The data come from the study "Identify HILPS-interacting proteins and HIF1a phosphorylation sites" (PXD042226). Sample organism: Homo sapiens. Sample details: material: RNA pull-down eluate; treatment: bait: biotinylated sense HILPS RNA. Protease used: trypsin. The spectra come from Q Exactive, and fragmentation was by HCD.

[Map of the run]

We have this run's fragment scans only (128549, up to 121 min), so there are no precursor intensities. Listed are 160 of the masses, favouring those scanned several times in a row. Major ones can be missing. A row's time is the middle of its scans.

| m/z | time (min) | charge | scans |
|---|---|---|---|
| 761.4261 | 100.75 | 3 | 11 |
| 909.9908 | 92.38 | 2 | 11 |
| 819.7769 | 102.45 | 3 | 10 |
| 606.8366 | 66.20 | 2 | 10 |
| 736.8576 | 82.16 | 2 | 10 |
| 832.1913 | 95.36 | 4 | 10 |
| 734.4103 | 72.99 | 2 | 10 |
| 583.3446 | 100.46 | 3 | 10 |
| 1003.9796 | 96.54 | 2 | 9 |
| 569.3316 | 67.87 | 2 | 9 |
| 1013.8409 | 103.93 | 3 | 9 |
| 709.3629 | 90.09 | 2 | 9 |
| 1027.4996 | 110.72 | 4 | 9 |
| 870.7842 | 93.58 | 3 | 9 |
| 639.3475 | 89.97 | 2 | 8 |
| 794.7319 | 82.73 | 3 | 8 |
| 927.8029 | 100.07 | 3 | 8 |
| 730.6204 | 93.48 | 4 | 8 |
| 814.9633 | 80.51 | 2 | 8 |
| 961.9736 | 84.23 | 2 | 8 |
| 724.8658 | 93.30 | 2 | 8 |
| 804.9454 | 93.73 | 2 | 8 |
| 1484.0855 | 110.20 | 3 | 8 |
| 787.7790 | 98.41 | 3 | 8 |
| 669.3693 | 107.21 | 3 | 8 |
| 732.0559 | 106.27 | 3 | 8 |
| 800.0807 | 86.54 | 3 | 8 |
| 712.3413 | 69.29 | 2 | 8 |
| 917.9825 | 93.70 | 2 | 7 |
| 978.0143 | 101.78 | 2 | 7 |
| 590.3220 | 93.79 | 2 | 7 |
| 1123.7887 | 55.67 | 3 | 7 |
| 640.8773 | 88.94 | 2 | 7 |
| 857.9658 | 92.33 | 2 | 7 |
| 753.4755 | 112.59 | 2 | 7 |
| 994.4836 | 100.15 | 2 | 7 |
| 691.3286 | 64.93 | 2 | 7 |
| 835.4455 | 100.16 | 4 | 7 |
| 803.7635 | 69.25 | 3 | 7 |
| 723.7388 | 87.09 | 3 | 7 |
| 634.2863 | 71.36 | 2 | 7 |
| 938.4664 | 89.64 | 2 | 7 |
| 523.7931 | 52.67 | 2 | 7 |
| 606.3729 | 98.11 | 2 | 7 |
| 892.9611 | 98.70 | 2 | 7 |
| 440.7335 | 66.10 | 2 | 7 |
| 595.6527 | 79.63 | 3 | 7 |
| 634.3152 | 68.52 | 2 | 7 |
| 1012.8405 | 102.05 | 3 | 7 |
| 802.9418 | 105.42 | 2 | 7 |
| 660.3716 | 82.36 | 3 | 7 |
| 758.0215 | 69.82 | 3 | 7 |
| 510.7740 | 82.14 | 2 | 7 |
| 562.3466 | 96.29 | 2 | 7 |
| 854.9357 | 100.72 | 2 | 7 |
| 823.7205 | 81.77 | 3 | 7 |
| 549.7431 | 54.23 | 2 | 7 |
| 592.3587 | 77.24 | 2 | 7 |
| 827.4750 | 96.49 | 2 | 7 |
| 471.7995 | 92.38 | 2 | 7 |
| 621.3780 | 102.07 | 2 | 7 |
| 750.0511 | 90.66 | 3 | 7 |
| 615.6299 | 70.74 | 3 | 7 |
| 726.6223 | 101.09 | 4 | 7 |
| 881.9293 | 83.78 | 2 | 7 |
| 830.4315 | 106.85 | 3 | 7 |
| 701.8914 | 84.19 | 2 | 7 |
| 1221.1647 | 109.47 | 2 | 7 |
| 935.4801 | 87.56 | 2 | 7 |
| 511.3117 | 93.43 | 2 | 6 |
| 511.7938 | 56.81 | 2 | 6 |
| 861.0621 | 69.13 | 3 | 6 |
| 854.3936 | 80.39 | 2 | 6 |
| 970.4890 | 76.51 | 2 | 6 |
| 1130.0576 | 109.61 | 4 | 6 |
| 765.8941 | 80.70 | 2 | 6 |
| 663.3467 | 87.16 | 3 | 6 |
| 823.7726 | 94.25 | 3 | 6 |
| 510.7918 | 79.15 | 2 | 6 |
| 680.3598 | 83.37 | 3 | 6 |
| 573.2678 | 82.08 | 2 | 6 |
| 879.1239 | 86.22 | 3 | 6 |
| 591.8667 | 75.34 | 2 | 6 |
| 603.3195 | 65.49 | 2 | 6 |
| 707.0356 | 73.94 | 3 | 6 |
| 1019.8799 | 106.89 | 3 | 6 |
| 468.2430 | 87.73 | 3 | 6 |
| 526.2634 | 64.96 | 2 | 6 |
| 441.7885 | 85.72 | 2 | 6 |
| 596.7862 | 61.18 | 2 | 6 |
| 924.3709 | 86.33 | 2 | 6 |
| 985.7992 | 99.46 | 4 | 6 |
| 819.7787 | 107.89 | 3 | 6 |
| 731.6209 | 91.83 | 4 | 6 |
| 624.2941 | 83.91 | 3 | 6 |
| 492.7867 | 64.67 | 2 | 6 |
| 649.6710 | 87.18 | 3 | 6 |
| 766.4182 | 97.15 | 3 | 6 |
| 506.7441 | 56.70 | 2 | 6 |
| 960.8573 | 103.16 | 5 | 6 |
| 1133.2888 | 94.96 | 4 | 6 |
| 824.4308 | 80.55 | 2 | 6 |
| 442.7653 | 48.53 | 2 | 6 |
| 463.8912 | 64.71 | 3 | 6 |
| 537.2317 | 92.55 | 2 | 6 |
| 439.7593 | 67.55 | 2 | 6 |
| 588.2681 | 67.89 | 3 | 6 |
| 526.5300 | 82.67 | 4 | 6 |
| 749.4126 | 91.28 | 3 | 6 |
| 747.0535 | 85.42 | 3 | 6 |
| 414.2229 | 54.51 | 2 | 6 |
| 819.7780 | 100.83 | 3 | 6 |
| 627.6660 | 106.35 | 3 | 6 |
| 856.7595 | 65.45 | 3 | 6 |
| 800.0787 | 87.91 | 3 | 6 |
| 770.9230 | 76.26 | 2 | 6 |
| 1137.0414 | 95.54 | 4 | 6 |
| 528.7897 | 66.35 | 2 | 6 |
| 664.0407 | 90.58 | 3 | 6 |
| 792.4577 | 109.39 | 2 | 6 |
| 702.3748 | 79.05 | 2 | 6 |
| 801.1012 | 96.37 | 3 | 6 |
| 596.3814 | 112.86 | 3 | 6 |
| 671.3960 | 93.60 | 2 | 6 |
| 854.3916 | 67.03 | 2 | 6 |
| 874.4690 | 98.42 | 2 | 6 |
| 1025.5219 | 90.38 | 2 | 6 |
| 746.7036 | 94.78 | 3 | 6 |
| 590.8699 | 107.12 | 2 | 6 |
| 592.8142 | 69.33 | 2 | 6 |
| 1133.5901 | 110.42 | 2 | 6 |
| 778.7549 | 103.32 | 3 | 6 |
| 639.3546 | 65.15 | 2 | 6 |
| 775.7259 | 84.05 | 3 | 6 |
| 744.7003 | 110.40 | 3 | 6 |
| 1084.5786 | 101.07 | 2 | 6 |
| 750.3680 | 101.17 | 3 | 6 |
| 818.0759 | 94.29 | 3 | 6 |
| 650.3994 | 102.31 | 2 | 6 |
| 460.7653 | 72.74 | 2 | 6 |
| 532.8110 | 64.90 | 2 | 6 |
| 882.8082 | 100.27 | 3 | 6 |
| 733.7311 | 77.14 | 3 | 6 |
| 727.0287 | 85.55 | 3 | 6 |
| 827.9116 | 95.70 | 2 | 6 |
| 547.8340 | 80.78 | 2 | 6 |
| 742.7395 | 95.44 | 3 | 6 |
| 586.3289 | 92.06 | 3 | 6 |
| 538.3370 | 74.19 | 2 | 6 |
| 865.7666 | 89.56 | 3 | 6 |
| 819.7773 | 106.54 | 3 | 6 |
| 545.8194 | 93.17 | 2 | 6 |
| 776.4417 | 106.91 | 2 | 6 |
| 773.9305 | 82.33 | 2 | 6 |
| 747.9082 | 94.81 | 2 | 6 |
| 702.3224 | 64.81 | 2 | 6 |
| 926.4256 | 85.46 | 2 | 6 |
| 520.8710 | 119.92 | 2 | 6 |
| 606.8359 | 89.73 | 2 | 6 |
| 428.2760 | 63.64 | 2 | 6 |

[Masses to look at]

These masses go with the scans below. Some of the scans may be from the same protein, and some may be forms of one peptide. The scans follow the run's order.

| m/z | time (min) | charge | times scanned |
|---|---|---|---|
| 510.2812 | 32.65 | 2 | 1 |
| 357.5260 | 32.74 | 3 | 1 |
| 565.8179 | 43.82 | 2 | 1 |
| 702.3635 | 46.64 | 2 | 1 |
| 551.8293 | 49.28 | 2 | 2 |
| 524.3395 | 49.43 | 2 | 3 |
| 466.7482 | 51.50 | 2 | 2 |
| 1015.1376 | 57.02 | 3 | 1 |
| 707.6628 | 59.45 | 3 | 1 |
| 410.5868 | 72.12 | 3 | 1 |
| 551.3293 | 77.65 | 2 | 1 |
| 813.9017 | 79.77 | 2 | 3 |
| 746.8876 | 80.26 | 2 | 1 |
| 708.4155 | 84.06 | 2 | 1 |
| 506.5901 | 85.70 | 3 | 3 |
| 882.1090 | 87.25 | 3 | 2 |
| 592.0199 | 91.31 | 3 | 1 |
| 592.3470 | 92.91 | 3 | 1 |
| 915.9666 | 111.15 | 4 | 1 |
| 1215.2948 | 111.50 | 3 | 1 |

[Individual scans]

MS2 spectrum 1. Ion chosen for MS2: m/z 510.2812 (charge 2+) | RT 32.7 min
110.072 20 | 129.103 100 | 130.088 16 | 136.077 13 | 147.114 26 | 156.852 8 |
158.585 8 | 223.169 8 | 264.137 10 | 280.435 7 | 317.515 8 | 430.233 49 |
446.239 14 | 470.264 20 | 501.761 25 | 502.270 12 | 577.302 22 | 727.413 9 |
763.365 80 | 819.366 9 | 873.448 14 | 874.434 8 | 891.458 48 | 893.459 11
Candidate sequences:
1) KKGEFPGEK, 90%
Fragment annotation: y1-H2O at 129.10 | y1-NH3 at 130.09 | y1 at 147.11 | y4 at 430.23 | y8++ at 446.24 | precursor-NH3++ at 501.76 | y5 at 577.30 | y7 at 763.37 | b8 at 873.45 | y8-NH3 at 874.43 | y8 at 891.46

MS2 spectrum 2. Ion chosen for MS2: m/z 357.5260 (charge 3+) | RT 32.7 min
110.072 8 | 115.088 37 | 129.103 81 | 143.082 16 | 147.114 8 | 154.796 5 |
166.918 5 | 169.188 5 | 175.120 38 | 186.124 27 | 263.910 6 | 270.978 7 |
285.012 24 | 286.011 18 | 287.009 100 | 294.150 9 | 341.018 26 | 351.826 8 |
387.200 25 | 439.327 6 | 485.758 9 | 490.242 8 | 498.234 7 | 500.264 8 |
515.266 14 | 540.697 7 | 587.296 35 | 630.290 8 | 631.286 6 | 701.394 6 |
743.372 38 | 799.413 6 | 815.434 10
Candidate sequences:
1) AAGKLDQPDR, 99%
Fragment annotation: a2 at 115.09 | b2 at 143.08 | y1 at 175.12 | y3 at 387.20 | y4-NH3 at 498.23 | y9++ at 500.26 | y5 at 630.29 | y6 at 743.37

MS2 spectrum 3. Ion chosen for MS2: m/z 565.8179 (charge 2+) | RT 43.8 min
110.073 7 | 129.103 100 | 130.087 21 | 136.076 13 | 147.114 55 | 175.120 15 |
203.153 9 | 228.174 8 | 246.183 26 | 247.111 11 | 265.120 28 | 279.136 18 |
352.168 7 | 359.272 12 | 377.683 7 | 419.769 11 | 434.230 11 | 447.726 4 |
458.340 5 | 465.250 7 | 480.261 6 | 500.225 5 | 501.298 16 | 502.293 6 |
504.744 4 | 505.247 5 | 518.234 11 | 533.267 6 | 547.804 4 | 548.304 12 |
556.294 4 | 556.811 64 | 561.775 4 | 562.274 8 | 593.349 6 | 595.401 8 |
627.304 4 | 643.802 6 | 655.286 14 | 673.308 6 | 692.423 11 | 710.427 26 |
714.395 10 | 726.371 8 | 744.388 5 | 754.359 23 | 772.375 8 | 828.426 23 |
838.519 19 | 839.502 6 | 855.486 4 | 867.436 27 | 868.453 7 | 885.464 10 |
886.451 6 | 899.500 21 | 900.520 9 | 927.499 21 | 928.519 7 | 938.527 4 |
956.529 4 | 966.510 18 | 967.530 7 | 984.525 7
Candidate sequences:
1) EYKDHVLVK, 99%
Fragment annotation: H immonium at 110.07 | y1-H2O at 129.10 | y1-NH3 at 130.09 | Y immonium at 136.08 | y1 at 147.11 | y2-H2O at 228.17 | y2 at 246.18 | a2 at 265.12 | internal-DHV at 352.17 | y3 at 359.27 | b6-H2O++ at 377.68 | y7++ at 419.77 | b7-H2O++ at 434.23 | y4 at 458.34 | internal-DHVL at 465.25 | internal-KDHV at 480.26 | y8++ at 501.30 | b4-H2O at 518.23 | precursor-H2O++ at 556.81 | y5 at 595.40 | b5-H2O at 655.29 | b5 at 673.31 | y6-H2O at 692.42 | y6 at 710.43 | b6-H2O at 754.36 | b6 at 772.38 | y7 at 838.52 | b7-H2O at 867.44 | b7 at 885.46 | a8 at 956.53 | b8-H2O at 966.51 | b8 at 984.53

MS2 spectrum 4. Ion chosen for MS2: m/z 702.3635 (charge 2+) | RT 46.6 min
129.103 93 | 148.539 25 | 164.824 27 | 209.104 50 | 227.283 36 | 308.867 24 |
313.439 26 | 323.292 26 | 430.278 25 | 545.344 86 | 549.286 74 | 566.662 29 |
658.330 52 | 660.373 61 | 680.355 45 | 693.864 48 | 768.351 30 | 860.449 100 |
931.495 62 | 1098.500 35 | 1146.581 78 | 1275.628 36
Candidate sequences:
1) KENTAAEN[Deamidated]GLTVR, 99%
Fragment annotation: y5 at 545.34 | y6 at 660.37 | y8 at 860.45 | y9 at 931.50 | y11 at 1146.58 | y12 at 1275.63

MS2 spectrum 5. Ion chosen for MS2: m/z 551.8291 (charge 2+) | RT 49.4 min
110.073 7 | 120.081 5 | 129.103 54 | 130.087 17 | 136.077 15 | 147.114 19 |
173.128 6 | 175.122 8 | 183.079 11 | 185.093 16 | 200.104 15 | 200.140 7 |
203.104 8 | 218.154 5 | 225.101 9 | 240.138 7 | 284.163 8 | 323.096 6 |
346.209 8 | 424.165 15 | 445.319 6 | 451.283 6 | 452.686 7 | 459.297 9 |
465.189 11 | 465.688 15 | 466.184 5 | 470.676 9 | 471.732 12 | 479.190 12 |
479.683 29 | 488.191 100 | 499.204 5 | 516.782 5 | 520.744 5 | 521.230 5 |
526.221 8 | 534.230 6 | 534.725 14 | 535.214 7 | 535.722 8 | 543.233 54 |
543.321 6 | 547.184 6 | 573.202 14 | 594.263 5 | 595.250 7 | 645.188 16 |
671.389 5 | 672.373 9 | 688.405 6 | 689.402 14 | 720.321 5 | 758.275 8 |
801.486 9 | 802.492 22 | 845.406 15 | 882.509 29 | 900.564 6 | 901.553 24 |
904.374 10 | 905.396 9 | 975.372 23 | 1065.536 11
Candidate sequences:
1) TTVIQDGIKK, 90%
Fragment annotation: y1-H2O at 129.10 | y1-NH3 at 130.09 | y1 at 147.11 | b2-H2O at 185.09 | b2 at 203.10 | b3-H2O at 284.16 | y4 at 445.32 | b5 at 543.32 | y6-NH3 at 671.39 | y6 at 688.41 | y7 at 801.49 | y8 at 900.56

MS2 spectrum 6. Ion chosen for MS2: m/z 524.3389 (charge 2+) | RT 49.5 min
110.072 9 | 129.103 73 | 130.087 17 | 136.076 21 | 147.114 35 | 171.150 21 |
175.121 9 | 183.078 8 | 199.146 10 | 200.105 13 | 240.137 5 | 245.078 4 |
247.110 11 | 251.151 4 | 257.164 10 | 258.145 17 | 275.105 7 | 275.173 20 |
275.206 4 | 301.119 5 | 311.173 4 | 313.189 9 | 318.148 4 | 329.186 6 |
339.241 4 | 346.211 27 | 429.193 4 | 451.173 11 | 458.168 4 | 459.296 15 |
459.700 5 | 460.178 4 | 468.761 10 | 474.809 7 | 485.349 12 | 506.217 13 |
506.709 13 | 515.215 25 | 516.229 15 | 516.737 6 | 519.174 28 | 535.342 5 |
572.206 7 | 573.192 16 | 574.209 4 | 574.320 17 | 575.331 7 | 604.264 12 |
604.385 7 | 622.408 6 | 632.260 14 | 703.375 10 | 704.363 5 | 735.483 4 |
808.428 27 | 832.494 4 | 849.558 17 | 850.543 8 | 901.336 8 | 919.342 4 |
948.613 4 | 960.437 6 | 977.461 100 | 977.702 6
Candidate sequences:
1) VVNLHPLKK, 99%
Fragment annotation: H immonium at 110.07 | y1-H2O at 129.10 | y1-NH3 at 130.09 | y1 at 147.11 | a2 at 171.15 | b2 at 199.15 | y2 at 275.21 | b3 at 313.19 | y8++ at 474.81 | y4 at 485.35 | y5 at 622.41 | y6 at 735.48 | y8 at 948.61

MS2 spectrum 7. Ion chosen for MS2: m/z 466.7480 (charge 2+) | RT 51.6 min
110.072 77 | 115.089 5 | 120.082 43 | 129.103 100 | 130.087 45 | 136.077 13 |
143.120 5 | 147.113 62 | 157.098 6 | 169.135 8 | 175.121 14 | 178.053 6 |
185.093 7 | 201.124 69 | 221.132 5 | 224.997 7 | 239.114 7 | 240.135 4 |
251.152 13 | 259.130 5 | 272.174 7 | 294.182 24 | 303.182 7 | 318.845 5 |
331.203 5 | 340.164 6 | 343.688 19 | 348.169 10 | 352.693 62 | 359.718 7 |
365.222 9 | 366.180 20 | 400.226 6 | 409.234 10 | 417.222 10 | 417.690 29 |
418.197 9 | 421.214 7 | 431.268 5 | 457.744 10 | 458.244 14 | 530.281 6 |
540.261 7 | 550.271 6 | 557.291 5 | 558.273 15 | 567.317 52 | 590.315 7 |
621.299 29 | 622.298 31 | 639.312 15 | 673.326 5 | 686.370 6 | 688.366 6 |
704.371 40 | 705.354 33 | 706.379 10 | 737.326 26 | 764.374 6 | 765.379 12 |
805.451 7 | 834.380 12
Candidate sequences:
1) DLHTTAFK, 99%
Fragment annotation: H immonium at 110.07 | F immonium at 120.08 | y1-H2O at 129.10 | y1-NH3 at 130.09 | y1 at 147.11 | a2 at 201.12 | internal-HT at 239.11 | internal-LH at 251.15 | y2 at 294.18 | internal-HTT at 340.16 | y6-H2O++ at 343.69 | b3-H2O at 348.17 | y6++ at 352.69 | y3 at 365.22 | b3 at 366.18 | y7-H2O++ at 400.23 | y7++ at 409.23 | precursor-H2O++ at 457.74 | b5-H2O at 550.27 | y5 at 567.32 | b6-H2O at 621.30 | b6 at 639.31 | y6-H2O at 686.37 | y6 at 704.37

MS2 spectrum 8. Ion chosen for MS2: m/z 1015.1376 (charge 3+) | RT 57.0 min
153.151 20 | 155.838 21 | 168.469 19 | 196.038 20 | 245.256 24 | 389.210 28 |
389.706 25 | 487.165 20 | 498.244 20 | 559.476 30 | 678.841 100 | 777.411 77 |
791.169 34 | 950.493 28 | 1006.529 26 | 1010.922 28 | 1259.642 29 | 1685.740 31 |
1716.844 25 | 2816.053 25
Candidate sequences:
1) EDPQARPLEGSSSEDSPPEGQAPPSHSPR isolated at M+2, 60%
Fragment annotation: y7++ at 389.21 | y13++ at 678.84 | y7 at 777.41 | b16 at 1685.74

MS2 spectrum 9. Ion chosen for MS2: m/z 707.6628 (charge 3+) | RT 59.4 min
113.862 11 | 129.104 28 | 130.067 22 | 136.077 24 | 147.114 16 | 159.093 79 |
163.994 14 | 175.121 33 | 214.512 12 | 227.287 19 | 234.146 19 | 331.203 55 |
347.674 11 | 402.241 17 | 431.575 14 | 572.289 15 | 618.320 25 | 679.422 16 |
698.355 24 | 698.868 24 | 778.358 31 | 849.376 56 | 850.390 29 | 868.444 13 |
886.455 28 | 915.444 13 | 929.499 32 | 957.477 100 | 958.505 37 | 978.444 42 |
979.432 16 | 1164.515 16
Candidate sequences:
1) AGVRPSSSGSAWEAC[Carbamidomethyl]SEAPSK, 90%
Fragment annotation: y1-H2O at 129.10 | y1 at 147.11 | W immonium at 159.09 | y2 at 234.15 | y3 at 331.20 | y4 at 402.24 | b12++ at 572.29 | y6 at 618.32 | y7 at 778.36 | y8 at 849.38 | b10-H2O at 868.44 | b10 at 886.46 | a11 at 929.50 | b11 at 957.48 | y9 at 978.44 | b20-NH3++ at 979.43 | y10 at 1164.52

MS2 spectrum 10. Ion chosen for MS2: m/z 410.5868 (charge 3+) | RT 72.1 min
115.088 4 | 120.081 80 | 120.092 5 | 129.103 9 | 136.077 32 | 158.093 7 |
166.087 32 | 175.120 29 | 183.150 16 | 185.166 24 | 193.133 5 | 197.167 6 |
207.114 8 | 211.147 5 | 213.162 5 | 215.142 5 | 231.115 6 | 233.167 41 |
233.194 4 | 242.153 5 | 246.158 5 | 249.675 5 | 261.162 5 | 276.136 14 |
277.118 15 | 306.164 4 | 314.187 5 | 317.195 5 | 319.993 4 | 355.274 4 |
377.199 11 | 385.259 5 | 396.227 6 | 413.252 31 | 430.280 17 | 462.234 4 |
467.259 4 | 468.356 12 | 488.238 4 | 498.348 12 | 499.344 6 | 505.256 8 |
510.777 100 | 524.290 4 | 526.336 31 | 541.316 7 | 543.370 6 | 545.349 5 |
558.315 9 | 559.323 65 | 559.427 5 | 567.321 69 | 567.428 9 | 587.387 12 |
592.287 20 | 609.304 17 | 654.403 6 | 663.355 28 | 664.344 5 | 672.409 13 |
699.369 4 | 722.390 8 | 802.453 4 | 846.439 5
Candidate sequences:
1) KLIIVASQAMR, 90%
Fragment annotation: y1-NH3 at 158.09 | y1 at 175.12 | y2 at 306.16 | b3 at 355.27 | y3 at 377.20 | b4 at 468.36 | y4-NH3 at 488.24 | y4 at 505.26 | b5 at 567.43 | y5 at 592.29
Likely interfering peptide: FIEIAAR [z=2] - y2 at 246.16 | b2 at 261.16 | y3 at 317.20 | y4 at 430.28 | y5 at 559.32 | y6 at 672.41

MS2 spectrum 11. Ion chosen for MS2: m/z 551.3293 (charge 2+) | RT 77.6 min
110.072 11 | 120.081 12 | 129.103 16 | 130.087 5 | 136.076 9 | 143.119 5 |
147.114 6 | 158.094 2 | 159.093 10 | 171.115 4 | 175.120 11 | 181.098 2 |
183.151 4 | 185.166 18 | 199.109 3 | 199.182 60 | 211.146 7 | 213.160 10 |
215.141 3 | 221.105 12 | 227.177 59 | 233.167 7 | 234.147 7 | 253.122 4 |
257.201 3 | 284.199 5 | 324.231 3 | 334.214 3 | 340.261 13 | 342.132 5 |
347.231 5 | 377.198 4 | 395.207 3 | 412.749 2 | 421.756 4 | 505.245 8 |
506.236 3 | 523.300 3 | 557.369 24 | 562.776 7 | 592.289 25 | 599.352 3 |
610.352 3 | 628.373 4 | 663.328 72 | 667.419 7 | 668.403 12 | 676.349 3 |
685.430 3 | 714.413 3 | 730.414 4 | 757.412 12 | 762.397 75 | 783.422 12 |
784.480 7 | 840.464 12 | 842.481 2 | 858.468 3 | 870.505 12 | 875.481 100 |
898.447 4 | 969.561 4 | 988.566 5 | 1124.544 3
Compared with scan 10, the neutral mass is about 128.09 Da lighter. Shared peaks include that scan's y1, y3 and y5. Moved by the same mass: scan 10's b3 to 227.18 (b2 here), b4 to 340.26 (b3 here).
Candidate sequences:
1) LIIVASQAMR, 99%
Fragment annotation: internal-VA-CO at 143.12 | y1-NH3 at 158.09 | internal-VA at 171.12 | y1 at 175.12 | internal-IV-CO at 185.17 | a2 at 199.18 | internal-IV at 213.16 | b2 at 227.18 | internal-IVA at 284.20 | b3 at 340.26 | y3 at 377.20 | y5 at 592.29 | y6 at 663.33 | y7 at 762.40 | y8 at 875.48 | y9 at 988.57
Likely interfering peptide: KKELEEIVQPIISK [z=3] - y1 at 147.11 | y2 at 234.15 | b2 at 257.20 | y3 at 347.23 | y5 at 557.37 | b5 at 628.37 | y6 at 685.43 | b6 at 757.41 | b8 at 969.56

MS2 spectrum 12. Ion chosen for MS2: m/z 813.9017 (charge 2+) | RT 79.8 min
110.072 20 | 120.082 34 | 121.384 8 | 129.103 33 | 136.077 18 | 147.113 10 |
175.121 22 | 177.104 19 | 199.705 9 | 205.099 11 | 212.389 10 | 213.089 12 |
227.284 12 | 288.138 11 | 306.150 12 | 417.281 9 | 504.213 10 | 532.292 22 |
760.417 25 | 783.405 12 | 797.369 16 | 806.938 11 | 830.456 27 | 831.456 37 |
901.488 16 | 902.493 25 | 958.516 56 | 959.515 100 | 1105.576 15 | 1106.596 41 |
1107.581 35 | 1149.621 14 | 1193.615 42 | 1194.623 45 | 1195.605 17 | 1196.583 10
Candidate sequences:
1) GFTESFGAANISQAAR, 99%
Fragment annotation: F immonium at 120.08 | y1 at 175.12 | a2 at 177.10 | b2 at 205.10 | b3-H2O at 288.14 | b3 at 306.15 | b5-H2O at 504.21 | y5 at 532.29 | b8 at 797.37 | y8 at 830.46 | y9 at 901.49 | y10 at 958.52 | y11 at 1105.58

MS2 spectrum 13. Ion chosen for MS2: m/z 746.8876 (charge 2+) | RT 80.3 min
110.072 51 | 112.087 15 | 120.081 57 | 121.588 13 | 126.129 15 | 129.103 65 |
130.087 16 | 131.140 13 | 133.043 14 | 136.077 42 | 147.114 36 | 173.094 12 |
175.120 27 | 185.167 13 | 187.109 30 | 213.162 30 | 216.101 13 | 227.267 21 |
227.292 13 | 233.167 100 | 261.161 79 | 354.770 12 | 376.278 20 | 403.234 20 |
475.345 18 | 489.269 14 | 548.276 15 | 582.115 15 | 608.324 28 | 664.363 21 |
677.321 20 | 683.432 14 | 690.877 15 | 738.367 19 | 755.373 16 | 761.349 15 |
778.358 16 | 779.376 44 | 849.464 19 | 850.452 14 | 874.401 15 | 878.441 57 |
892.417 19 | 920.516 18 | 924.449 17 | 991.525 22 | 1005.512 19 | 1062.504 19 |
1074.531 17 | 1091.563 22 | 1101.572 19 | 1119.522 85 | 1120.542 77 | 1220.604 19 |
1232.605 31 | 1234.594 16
Candidate sequences:
1) LFIGGLNTETNE[Carbamidomethyl]K, 65%
2) LFIGGLNTE[Carbamidomethyl]TNEK, 5%
Same sequence; the site is what is uncertain.
Fragment annotation (top candidate): F immonium at 120.08 | y1-H2O at 129.10 | y1-NH3 at 130.09 | y1 at 147.11 | a2 at 233.17 | b2 at 261.16 | y4 at 548.28 | y5 at 677.32 | precursor-NH3++ at 738.37 | y6 at 778.36 | y7-H2O at 874.40 | y7 at 892.42 | y9 at 1062.50 | y10 at 1119.52 | y11 at 1232.61

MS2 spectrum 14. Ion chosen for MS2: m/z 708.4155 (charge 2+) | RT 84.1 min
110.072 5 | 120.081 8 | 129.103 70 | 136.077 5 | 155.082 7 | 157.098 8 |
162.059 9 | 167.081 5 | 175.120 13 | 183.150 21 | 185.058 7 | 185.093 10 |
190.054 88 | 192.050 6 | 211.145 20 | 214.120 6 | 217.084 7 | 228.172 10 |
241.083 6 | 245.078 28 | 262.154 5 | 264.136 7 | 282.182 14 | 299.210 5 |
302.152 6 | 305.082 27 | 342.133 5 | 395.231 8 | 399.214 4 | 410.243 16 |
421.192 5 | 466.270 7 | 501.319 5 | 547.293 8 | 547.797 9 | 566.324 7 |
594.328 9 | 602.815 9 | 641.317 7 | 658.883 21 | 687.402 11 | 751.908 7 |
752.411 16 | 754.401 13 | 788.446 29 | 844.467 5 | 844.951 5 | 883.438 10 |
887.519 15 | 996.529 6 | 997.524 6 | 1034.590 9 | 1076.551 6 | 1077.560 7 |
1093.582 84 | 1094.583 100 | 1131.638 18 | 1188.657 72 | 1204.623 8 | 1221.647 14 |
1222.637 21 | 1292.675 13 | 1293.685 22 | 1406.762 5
Candidate sequences:
1) VKGPFVTWQVVR, 99%
Fragment annotation: F immonium at 120.08 | y1 at 175.12 | b2-NH3 at 211.15 | b2 at 228.17 | internal-GPF at 302.15 | y4 at 501.32 | y9++ at 566.32 | y11++ at 658.88 | y5 at 687.40 | y6 at 788.45 | y7 at 887.52 | y8 at 1034.59 | y9 at 1131.64 | y10 at 1188.66

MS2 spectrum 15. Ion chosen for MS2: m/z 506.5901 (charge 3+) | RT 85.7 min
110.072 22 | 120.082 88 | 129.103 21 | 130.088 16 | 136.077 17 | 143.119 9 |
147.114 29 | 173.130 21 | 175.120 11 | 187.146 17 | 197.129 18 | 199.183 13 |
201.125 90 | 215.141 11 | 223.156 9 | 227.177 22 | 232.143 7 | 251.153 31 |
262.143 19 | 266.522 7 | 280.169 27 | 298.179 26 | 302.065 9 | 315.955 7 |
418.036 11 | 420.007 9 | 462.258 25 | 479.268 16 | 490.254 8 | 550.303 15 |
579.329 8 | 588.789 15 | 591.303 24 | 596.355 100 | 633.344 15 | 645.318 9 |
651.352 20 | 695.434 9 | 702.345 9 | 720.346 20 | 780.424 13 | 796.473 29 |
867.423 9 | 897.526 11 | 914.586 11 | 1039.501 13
Candidate sequences:
1) DILHATFEESLDK, 99%
Fragment annotation: H immonium at 110.07 | F immonium at 120.08 | y1-H2O at 129.10 | y1-NH3 at 130.09 | y1 at 147.11 | internal-IL-CO at 199.18 | a2 at 201.13 | internal-LH-CO at 223.16 | internal-IL at 227.18 | internal-LH at 251.15 | y2 at 262.14 | y4 at 462.26 | b4 at 479.27 | b5 at 550.30 | y10++ at 588.79 | y5 at 591.30 | b6-H2O at 633.34 | y11++ at 645.32 | b6 at 651.35 | y6-H2O at 702.35 | y6 at 720.35 | b7-H2O at 780.42 | y7 at 867.42 | y9 at 1039.50

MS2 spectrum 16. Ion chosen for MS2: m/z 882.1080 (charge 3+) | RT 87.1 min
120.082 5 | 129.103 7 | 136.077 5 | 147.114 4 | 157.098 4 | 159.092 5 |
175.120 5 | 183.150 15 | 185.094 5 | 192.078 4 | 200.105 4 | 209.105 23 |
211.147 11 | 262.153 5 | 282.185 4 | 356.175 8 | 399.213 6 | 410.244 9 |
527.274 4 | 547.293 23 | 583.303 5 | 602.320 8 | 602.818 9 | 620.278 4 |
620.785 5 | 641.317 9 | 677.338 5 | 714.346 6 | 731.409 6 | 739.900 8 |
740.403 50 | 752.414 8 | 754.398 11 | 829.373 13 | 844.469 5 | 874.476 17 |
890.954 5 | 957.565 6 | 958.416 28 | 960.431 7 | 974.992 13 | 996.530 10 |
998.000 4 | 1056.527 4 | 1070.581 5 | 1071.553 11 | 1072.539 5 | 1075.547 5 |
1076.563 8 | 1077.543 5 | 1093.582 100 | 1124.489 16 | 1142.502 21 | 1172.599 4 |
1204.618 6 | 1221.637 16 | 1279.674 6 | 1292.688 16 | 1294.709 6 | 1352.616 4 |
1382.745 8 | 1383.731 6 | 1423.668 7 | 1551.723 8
Candidate sequences:
1) AHFGGIMDEPSPLAQPLELNQHSR, 99%
Fragment annotation: F immonium at 120.08 | internal-PS-CO at 157.10 | y1 at 175.12 | internal-PL-CO at 183.15 | internal-PS at 185.09 | internal-AQ at 200.11 | b2 at 209.11 | internal-PL at 211.15 | y2 at 262.15 | internal-PLA at 282.19 | b3 at 356.18 | y3 at 399.21 | internal-PLAQ at 410.24 | y4 at 527.27 | y9++ at 547.29 | b6 at 583.30 | y10-H2O++ at 602.32 | y10-NH3++ at 602.82 | b12++ at 620.28 | y5 at 641.32 | b7 at 714.35 | y6 at 754.40 | b8 at 829.37 | b9 at 958.42 | y8 at 996.53 | y9-NH3 at 1076.56 | y9 at 1093.58 | b11-H2O at 1124.49 | b11 at 1142.50 | y10-NH3 at 1204.62 | y10 at 1221.64 | y11 at 1292.69 | b14 at 1423.67 | b15 at 1551.72

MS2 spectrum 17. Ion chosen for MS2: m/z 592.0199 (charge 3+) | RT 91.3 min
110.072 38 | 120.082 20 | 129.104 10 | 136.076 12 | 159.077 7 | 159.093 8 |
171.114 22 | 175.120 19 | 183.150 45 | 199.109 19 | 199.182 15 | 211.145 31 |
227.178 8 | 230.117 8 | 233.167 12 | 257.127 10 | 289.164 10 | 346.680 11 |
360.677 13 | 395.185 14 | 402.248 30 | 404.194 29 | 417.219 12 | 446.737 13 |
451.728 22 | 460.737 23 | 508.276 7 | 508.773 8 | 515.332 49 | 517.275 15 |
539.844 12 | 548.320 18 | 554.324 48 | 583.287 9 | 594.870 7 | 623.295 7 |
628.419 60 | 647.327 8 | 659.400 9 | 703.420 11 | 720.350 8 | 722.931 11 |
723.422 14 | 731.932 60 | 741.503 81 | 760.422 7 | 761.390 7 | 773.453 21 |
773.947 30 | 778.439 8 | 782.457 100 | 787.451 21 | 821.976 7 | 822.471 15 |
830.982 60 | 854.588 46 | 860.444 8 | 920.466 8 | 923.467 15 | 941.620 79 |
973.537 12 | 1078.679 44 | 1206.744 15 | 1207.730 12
Candidate sequences:
1) LPTGAQQHSILLLLNR, 99%
Fragment annotation: H immonium at 110.07 | internal-TG at 159.08 | internal-PT-CO at 171.11 | y1 at 175.12 | a2 at 183.15 | internal-PT at 199.11 | internal-IL-CO at 199.18 | b2 at 211.15 | internal-IL at 227.18 | internal-TGA at 230.12 | internal-QQ at 257.13 | y2 at 289.16 | y3 at 402.25 | b8++ at 417.22 | b9-H2O++ at 451.73 | b9++ at 460.74 | b10-H2O++ at 508.28 | y4 at 515.33 | b10++ at 517.28 | y9++ at 539.84 | y15+++ at 554.32 | internal-PTGAQQ at 583.29 | y10-H2O++ at 594.87 | y5 at 628.42 | y12++ at 703.42 | y13-H2O++ at 722.93 | y13-NH3++ at 723.42 | y13++ at 731.93 | y6 at 741.50 | y14-H2O++ at 773.45 | y14-NH3++ at 773.95 | y14++ at 782.46 | y15-H2O++ at 821.98 | y15-NH3++ at 822.47 | y15++ at 830.98 | y7 at 854.59 | b9 at 920.47 | y8 at 941.62 | y9 at 1078.68 | y10 at 1206.74

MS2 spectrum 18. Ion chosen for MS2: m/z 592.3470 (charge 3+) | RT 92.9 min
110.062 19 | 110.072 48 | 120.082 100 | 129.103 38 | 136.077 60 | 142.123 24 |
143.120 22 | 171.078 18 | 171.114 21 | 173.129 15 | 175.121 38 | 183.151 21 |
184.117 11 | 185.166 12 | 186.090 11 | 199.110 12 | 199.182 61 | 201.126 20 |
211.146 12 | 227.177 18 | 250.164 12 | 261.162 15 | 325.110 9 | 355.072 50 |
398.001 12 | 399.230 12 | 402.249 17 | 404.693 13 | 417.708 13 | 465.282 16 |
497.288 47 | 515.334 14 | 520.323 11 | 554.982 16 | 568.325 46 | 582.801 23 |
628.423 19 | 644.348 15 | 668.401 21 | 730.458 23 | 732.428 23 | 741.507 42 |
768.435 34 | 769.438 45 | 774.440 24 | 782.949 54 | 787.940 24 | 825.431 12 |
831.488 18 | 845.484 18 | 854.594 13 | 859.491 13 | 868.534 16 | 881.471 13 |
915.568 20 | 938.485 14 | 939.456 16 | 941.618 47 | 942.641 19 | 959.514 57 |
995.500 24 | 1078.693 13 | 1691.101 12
Relative to scan 17, this peptide measures about 0.98 Da heavier. Recurring here: scan 17's y1, y3, y4, y5, y6, y7, y8 and y9. Moved by the same mass, divided by the ion's charge: that scan's b8++ to 417.71, y13++ to 732.43, y14++ to 782.95, y15++ to 831.49.
Candidate sequences:
1) LPTGAQ[Deamidated]QHSILLLLNR, 55%
2) LPTGAQQ[Deamidated]HSILLLLNR, 40%
Same sequence; the site is what is uncertain.
Fragment annotation (top candidate): H immonium at 110.07 | y1 at 175.12 | a2 at 183.15 | b2 at 211.15 | y3 at 402.25 | b8++ at 417.71 | y4 at 515.33 | y5 at 628.42 | y11++ at 668.40 | y13++ at 732.43 | y6 at 741.51 | y14-NH3++ at 774.44 | y14++ at 782.95 | y15++ at 831.49 | y7 at 854.59 | y8 at 941.62 | y9 at 1078.69

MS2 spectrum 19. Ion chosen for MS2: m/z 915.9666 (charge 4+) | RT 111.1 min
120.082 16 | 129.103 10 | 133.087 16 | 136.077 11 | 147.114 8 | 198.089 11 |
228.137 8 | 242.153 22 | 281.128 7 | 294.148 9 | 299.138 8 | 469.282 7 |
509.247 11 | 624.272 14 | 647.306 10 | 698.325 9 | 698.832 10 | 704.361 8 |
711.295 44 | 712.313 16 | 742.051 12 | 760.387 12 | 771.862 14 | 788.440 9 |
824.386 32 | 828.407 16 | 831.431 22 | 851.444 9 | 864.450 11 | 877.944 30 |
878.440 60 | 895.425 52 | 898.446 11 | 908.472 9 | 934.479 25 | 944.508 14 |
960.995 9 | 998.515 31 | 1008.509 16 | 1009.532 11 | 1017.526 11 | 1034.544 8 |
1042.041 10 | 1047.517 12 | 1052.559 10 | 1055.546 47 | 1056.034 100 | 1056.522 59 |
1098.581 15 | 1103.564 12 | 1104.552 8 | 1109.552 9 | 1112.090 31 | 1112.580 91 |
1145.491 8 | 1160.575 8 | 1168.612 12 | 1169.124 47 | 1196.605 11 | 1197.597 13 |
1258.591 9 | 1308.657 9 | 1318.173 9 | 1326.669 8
Candidate sequences:
1) KEDELNSVDDIHFLVLQN[Deamidated]LIQSTLALSDSQM[Oxidation]K, 45%
2) KEDELNSVDDIHFLVLQNLIQ[Deamidated]STLALSDSQM[Oxidation]K, 35%
3) KEDELNSVDDIHFLVLQNLIQSTLALSDSQM[Oxidation]K isolated at M+1, 10%
Fragment annotation (top candidate): F immonium at 120.08 | y1-H2O at 129.10 | y1 at 147.11 | internal-LN at 228.14 | internal-LQ at 242.15 | y2 at 294.15 | y4 at 509.25 | y5 at 624.27 | y6-CH4SO at 647.31 | b12++ at 698.33 | b12++ iso1 at 698.83 | b18+++ at 704.36 | y6 at 711.30 | b6-NH3 at 712.31 | b19+++ at 742.05 | y7-CH4SO at 760.39 | b13++ at 771.86 | y7 at 824.39 | b14++ at 828.41 | y8-CH4SO at 831.43 | b22+++ at 851.44 | b15++ at 877.94 | b15++ iso1 at 878.44 | y8 at 895.43 | b16++ at 934.48 | y9-CH4SO at 944.51 | b17++ at 998.52 | y9 at 1008.51 | b18-NH3++ at 1047.52 | b18++ at 1056.03 | b19-H2O++ at 1103.56 | y10 at 1109.55 | b19++ at 1112.58 | b10 at 1145.49 | b20-NH3++ at 1160.58 | b20++ at 1169.12 | y11 at 1196.61 | b11 at 1258.59 | b23-H2O++ at 1318.17

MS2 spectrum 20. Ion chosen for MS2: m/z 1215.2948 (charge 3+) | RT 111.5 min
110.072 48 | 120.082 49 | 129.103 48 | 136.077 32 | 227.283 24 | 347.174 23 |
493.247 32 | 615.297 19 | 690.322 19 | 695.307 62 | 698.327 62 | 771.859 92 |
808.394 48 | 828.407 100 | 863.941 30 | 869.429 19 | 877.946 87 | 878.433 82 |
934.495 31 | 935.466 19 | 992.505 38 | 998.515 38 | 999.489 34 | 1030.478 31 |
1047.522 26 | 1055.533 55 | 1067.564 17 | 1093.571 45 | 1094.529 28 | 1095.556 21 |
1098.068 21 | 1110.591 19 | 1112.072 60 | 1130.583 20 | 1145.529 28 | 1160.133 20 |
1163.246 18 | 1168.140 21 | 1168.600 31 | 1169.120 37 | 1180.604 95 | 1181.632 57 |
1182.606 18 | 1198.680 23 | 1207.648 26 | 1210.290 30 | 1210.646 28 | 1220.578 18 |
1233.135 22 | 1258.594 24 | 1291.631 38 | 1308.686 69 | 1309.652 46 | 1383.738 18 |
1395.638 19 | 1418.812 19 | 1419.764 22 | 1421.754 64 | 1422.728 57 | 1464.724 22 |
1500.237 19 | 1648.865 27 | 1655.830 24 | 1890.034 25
Candidate sequences:
1) KEDELNSVDDIHFLVLQNLIQSTLALSDSQMK, 99%
Fragment annotation: H immonium at 110.07 | F immonium at 120.08 | y1-H2O at 129.10 | y4 at 493.25 | b5 at 615.30 | y6 at 695.31 | b12++ at 698.33 | b13++ at 771.86 | y7 at 808.39 | b14++ at 828.41 | b15-NH3++ at 869.43 | b15++ at 877.95 | b16++ at 934.50 | y9 at 992.51 | b17++ at 998.52 | b9 at 1030.48 | b18++ at 1055.53 | y10 at 1093.57 | b19++ at 1112.07 | b20++ at 1168.60 | y11 at 1180.60 | b11 at 1258.59 | y12-NH3 at 1291.63 | b12 at 1395.64 | y13 at 1421.75 | y15 at 1648.87 | b14 at 1655.83 | y17 at 1890.03

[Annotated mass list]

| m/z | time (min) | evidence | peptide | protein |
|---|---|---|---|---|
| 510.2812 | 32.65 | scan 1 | KKGEFPGEK | GTF3C1 |
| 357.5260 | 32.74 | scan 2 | AAGKLDQPDR | GTF3C1 |
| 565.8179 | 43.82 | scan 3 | EYKDHVLVK | GTF3C1 |
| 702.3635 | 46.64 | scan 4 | KENTAAEN[Deamidated]GLTVR | GTF3C1 |
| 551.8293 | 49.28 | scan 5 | TTVIQDGIKK | GTF3C1 |
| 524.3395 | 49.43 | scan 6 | VVNLHPLKK | GTF3C1 |
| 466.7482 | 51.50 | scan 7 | DLHTTAFK | GTF3C1 |
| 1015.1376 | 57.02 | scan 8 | EDPQARPLEGSSSEDSPPEGQAPPSHSPR isolated at M+2 (uncertain) | GTF3C1, if the peptide is right |
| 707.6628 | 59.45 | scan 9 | AGVRPSSSGSAWEAC[Carbamidomethyl]SEAPSK | GTF3C1 |
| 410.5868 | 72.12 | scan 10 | KLIIVASQAMR | GTF3C1 |
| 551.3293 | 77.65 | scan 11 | LIIVASQAMR | GTF3C1 |
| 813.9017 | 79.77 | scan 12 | GFTESFGAANISQAAR | GTF3C1 |
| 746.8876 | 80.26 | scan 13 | LFIGGLNTETNE[Carbamidomethyl]K (uncertain) | RBMX (or a close relative), if the peptide is right |
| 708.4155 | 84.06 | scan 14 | VKGPFVTWQVVR | GTF3C1 |
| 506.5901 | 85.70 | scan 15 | DILHATFEESLDK | GTF3C1 |
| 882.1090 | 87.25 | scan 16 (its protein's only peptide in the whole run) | AHFGGIMDEPSPLAQPLELNQHSR | ACACA (rests on one peptide) |
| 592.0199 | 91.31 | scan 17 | LPTGAQQHSILLLLNR | GTF3C1 |
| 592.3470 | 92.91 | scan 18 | LPTGAQ[Deamidated]QHSILLLLNR (site uncertain) | GTF3C1 |
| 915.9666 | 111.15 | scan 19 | KEDELNSVDDIHFLVLQN[Deamidated]LIQSTLALSDSQM[Oxidation]K (modification uncertain) | GTF3C1 |
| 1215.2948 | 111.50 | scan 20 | KEDELNSVDDIHFLVLQNLIQSTLALSDSQMK | GTF3C1 |

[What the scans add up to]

- Scans 1, 2, 3, 4, 5, 6, 7, 9, 10, 11, 12, 14, 15, 17, 18, 19 and 20: 15 peptides of General transcription factor 3C polypeptide 1 (GTF3C1, Q12789). These scans cover residues 148-158, 196-203, 231-246, 522-530, 677-686, 839-859, 1143-1155, 1232-1240, 1287-1311, 1414-1445, 1458-1466, 1532-1541 and 1958-1973 of its 2109 residues. Scan 8 may belong here too.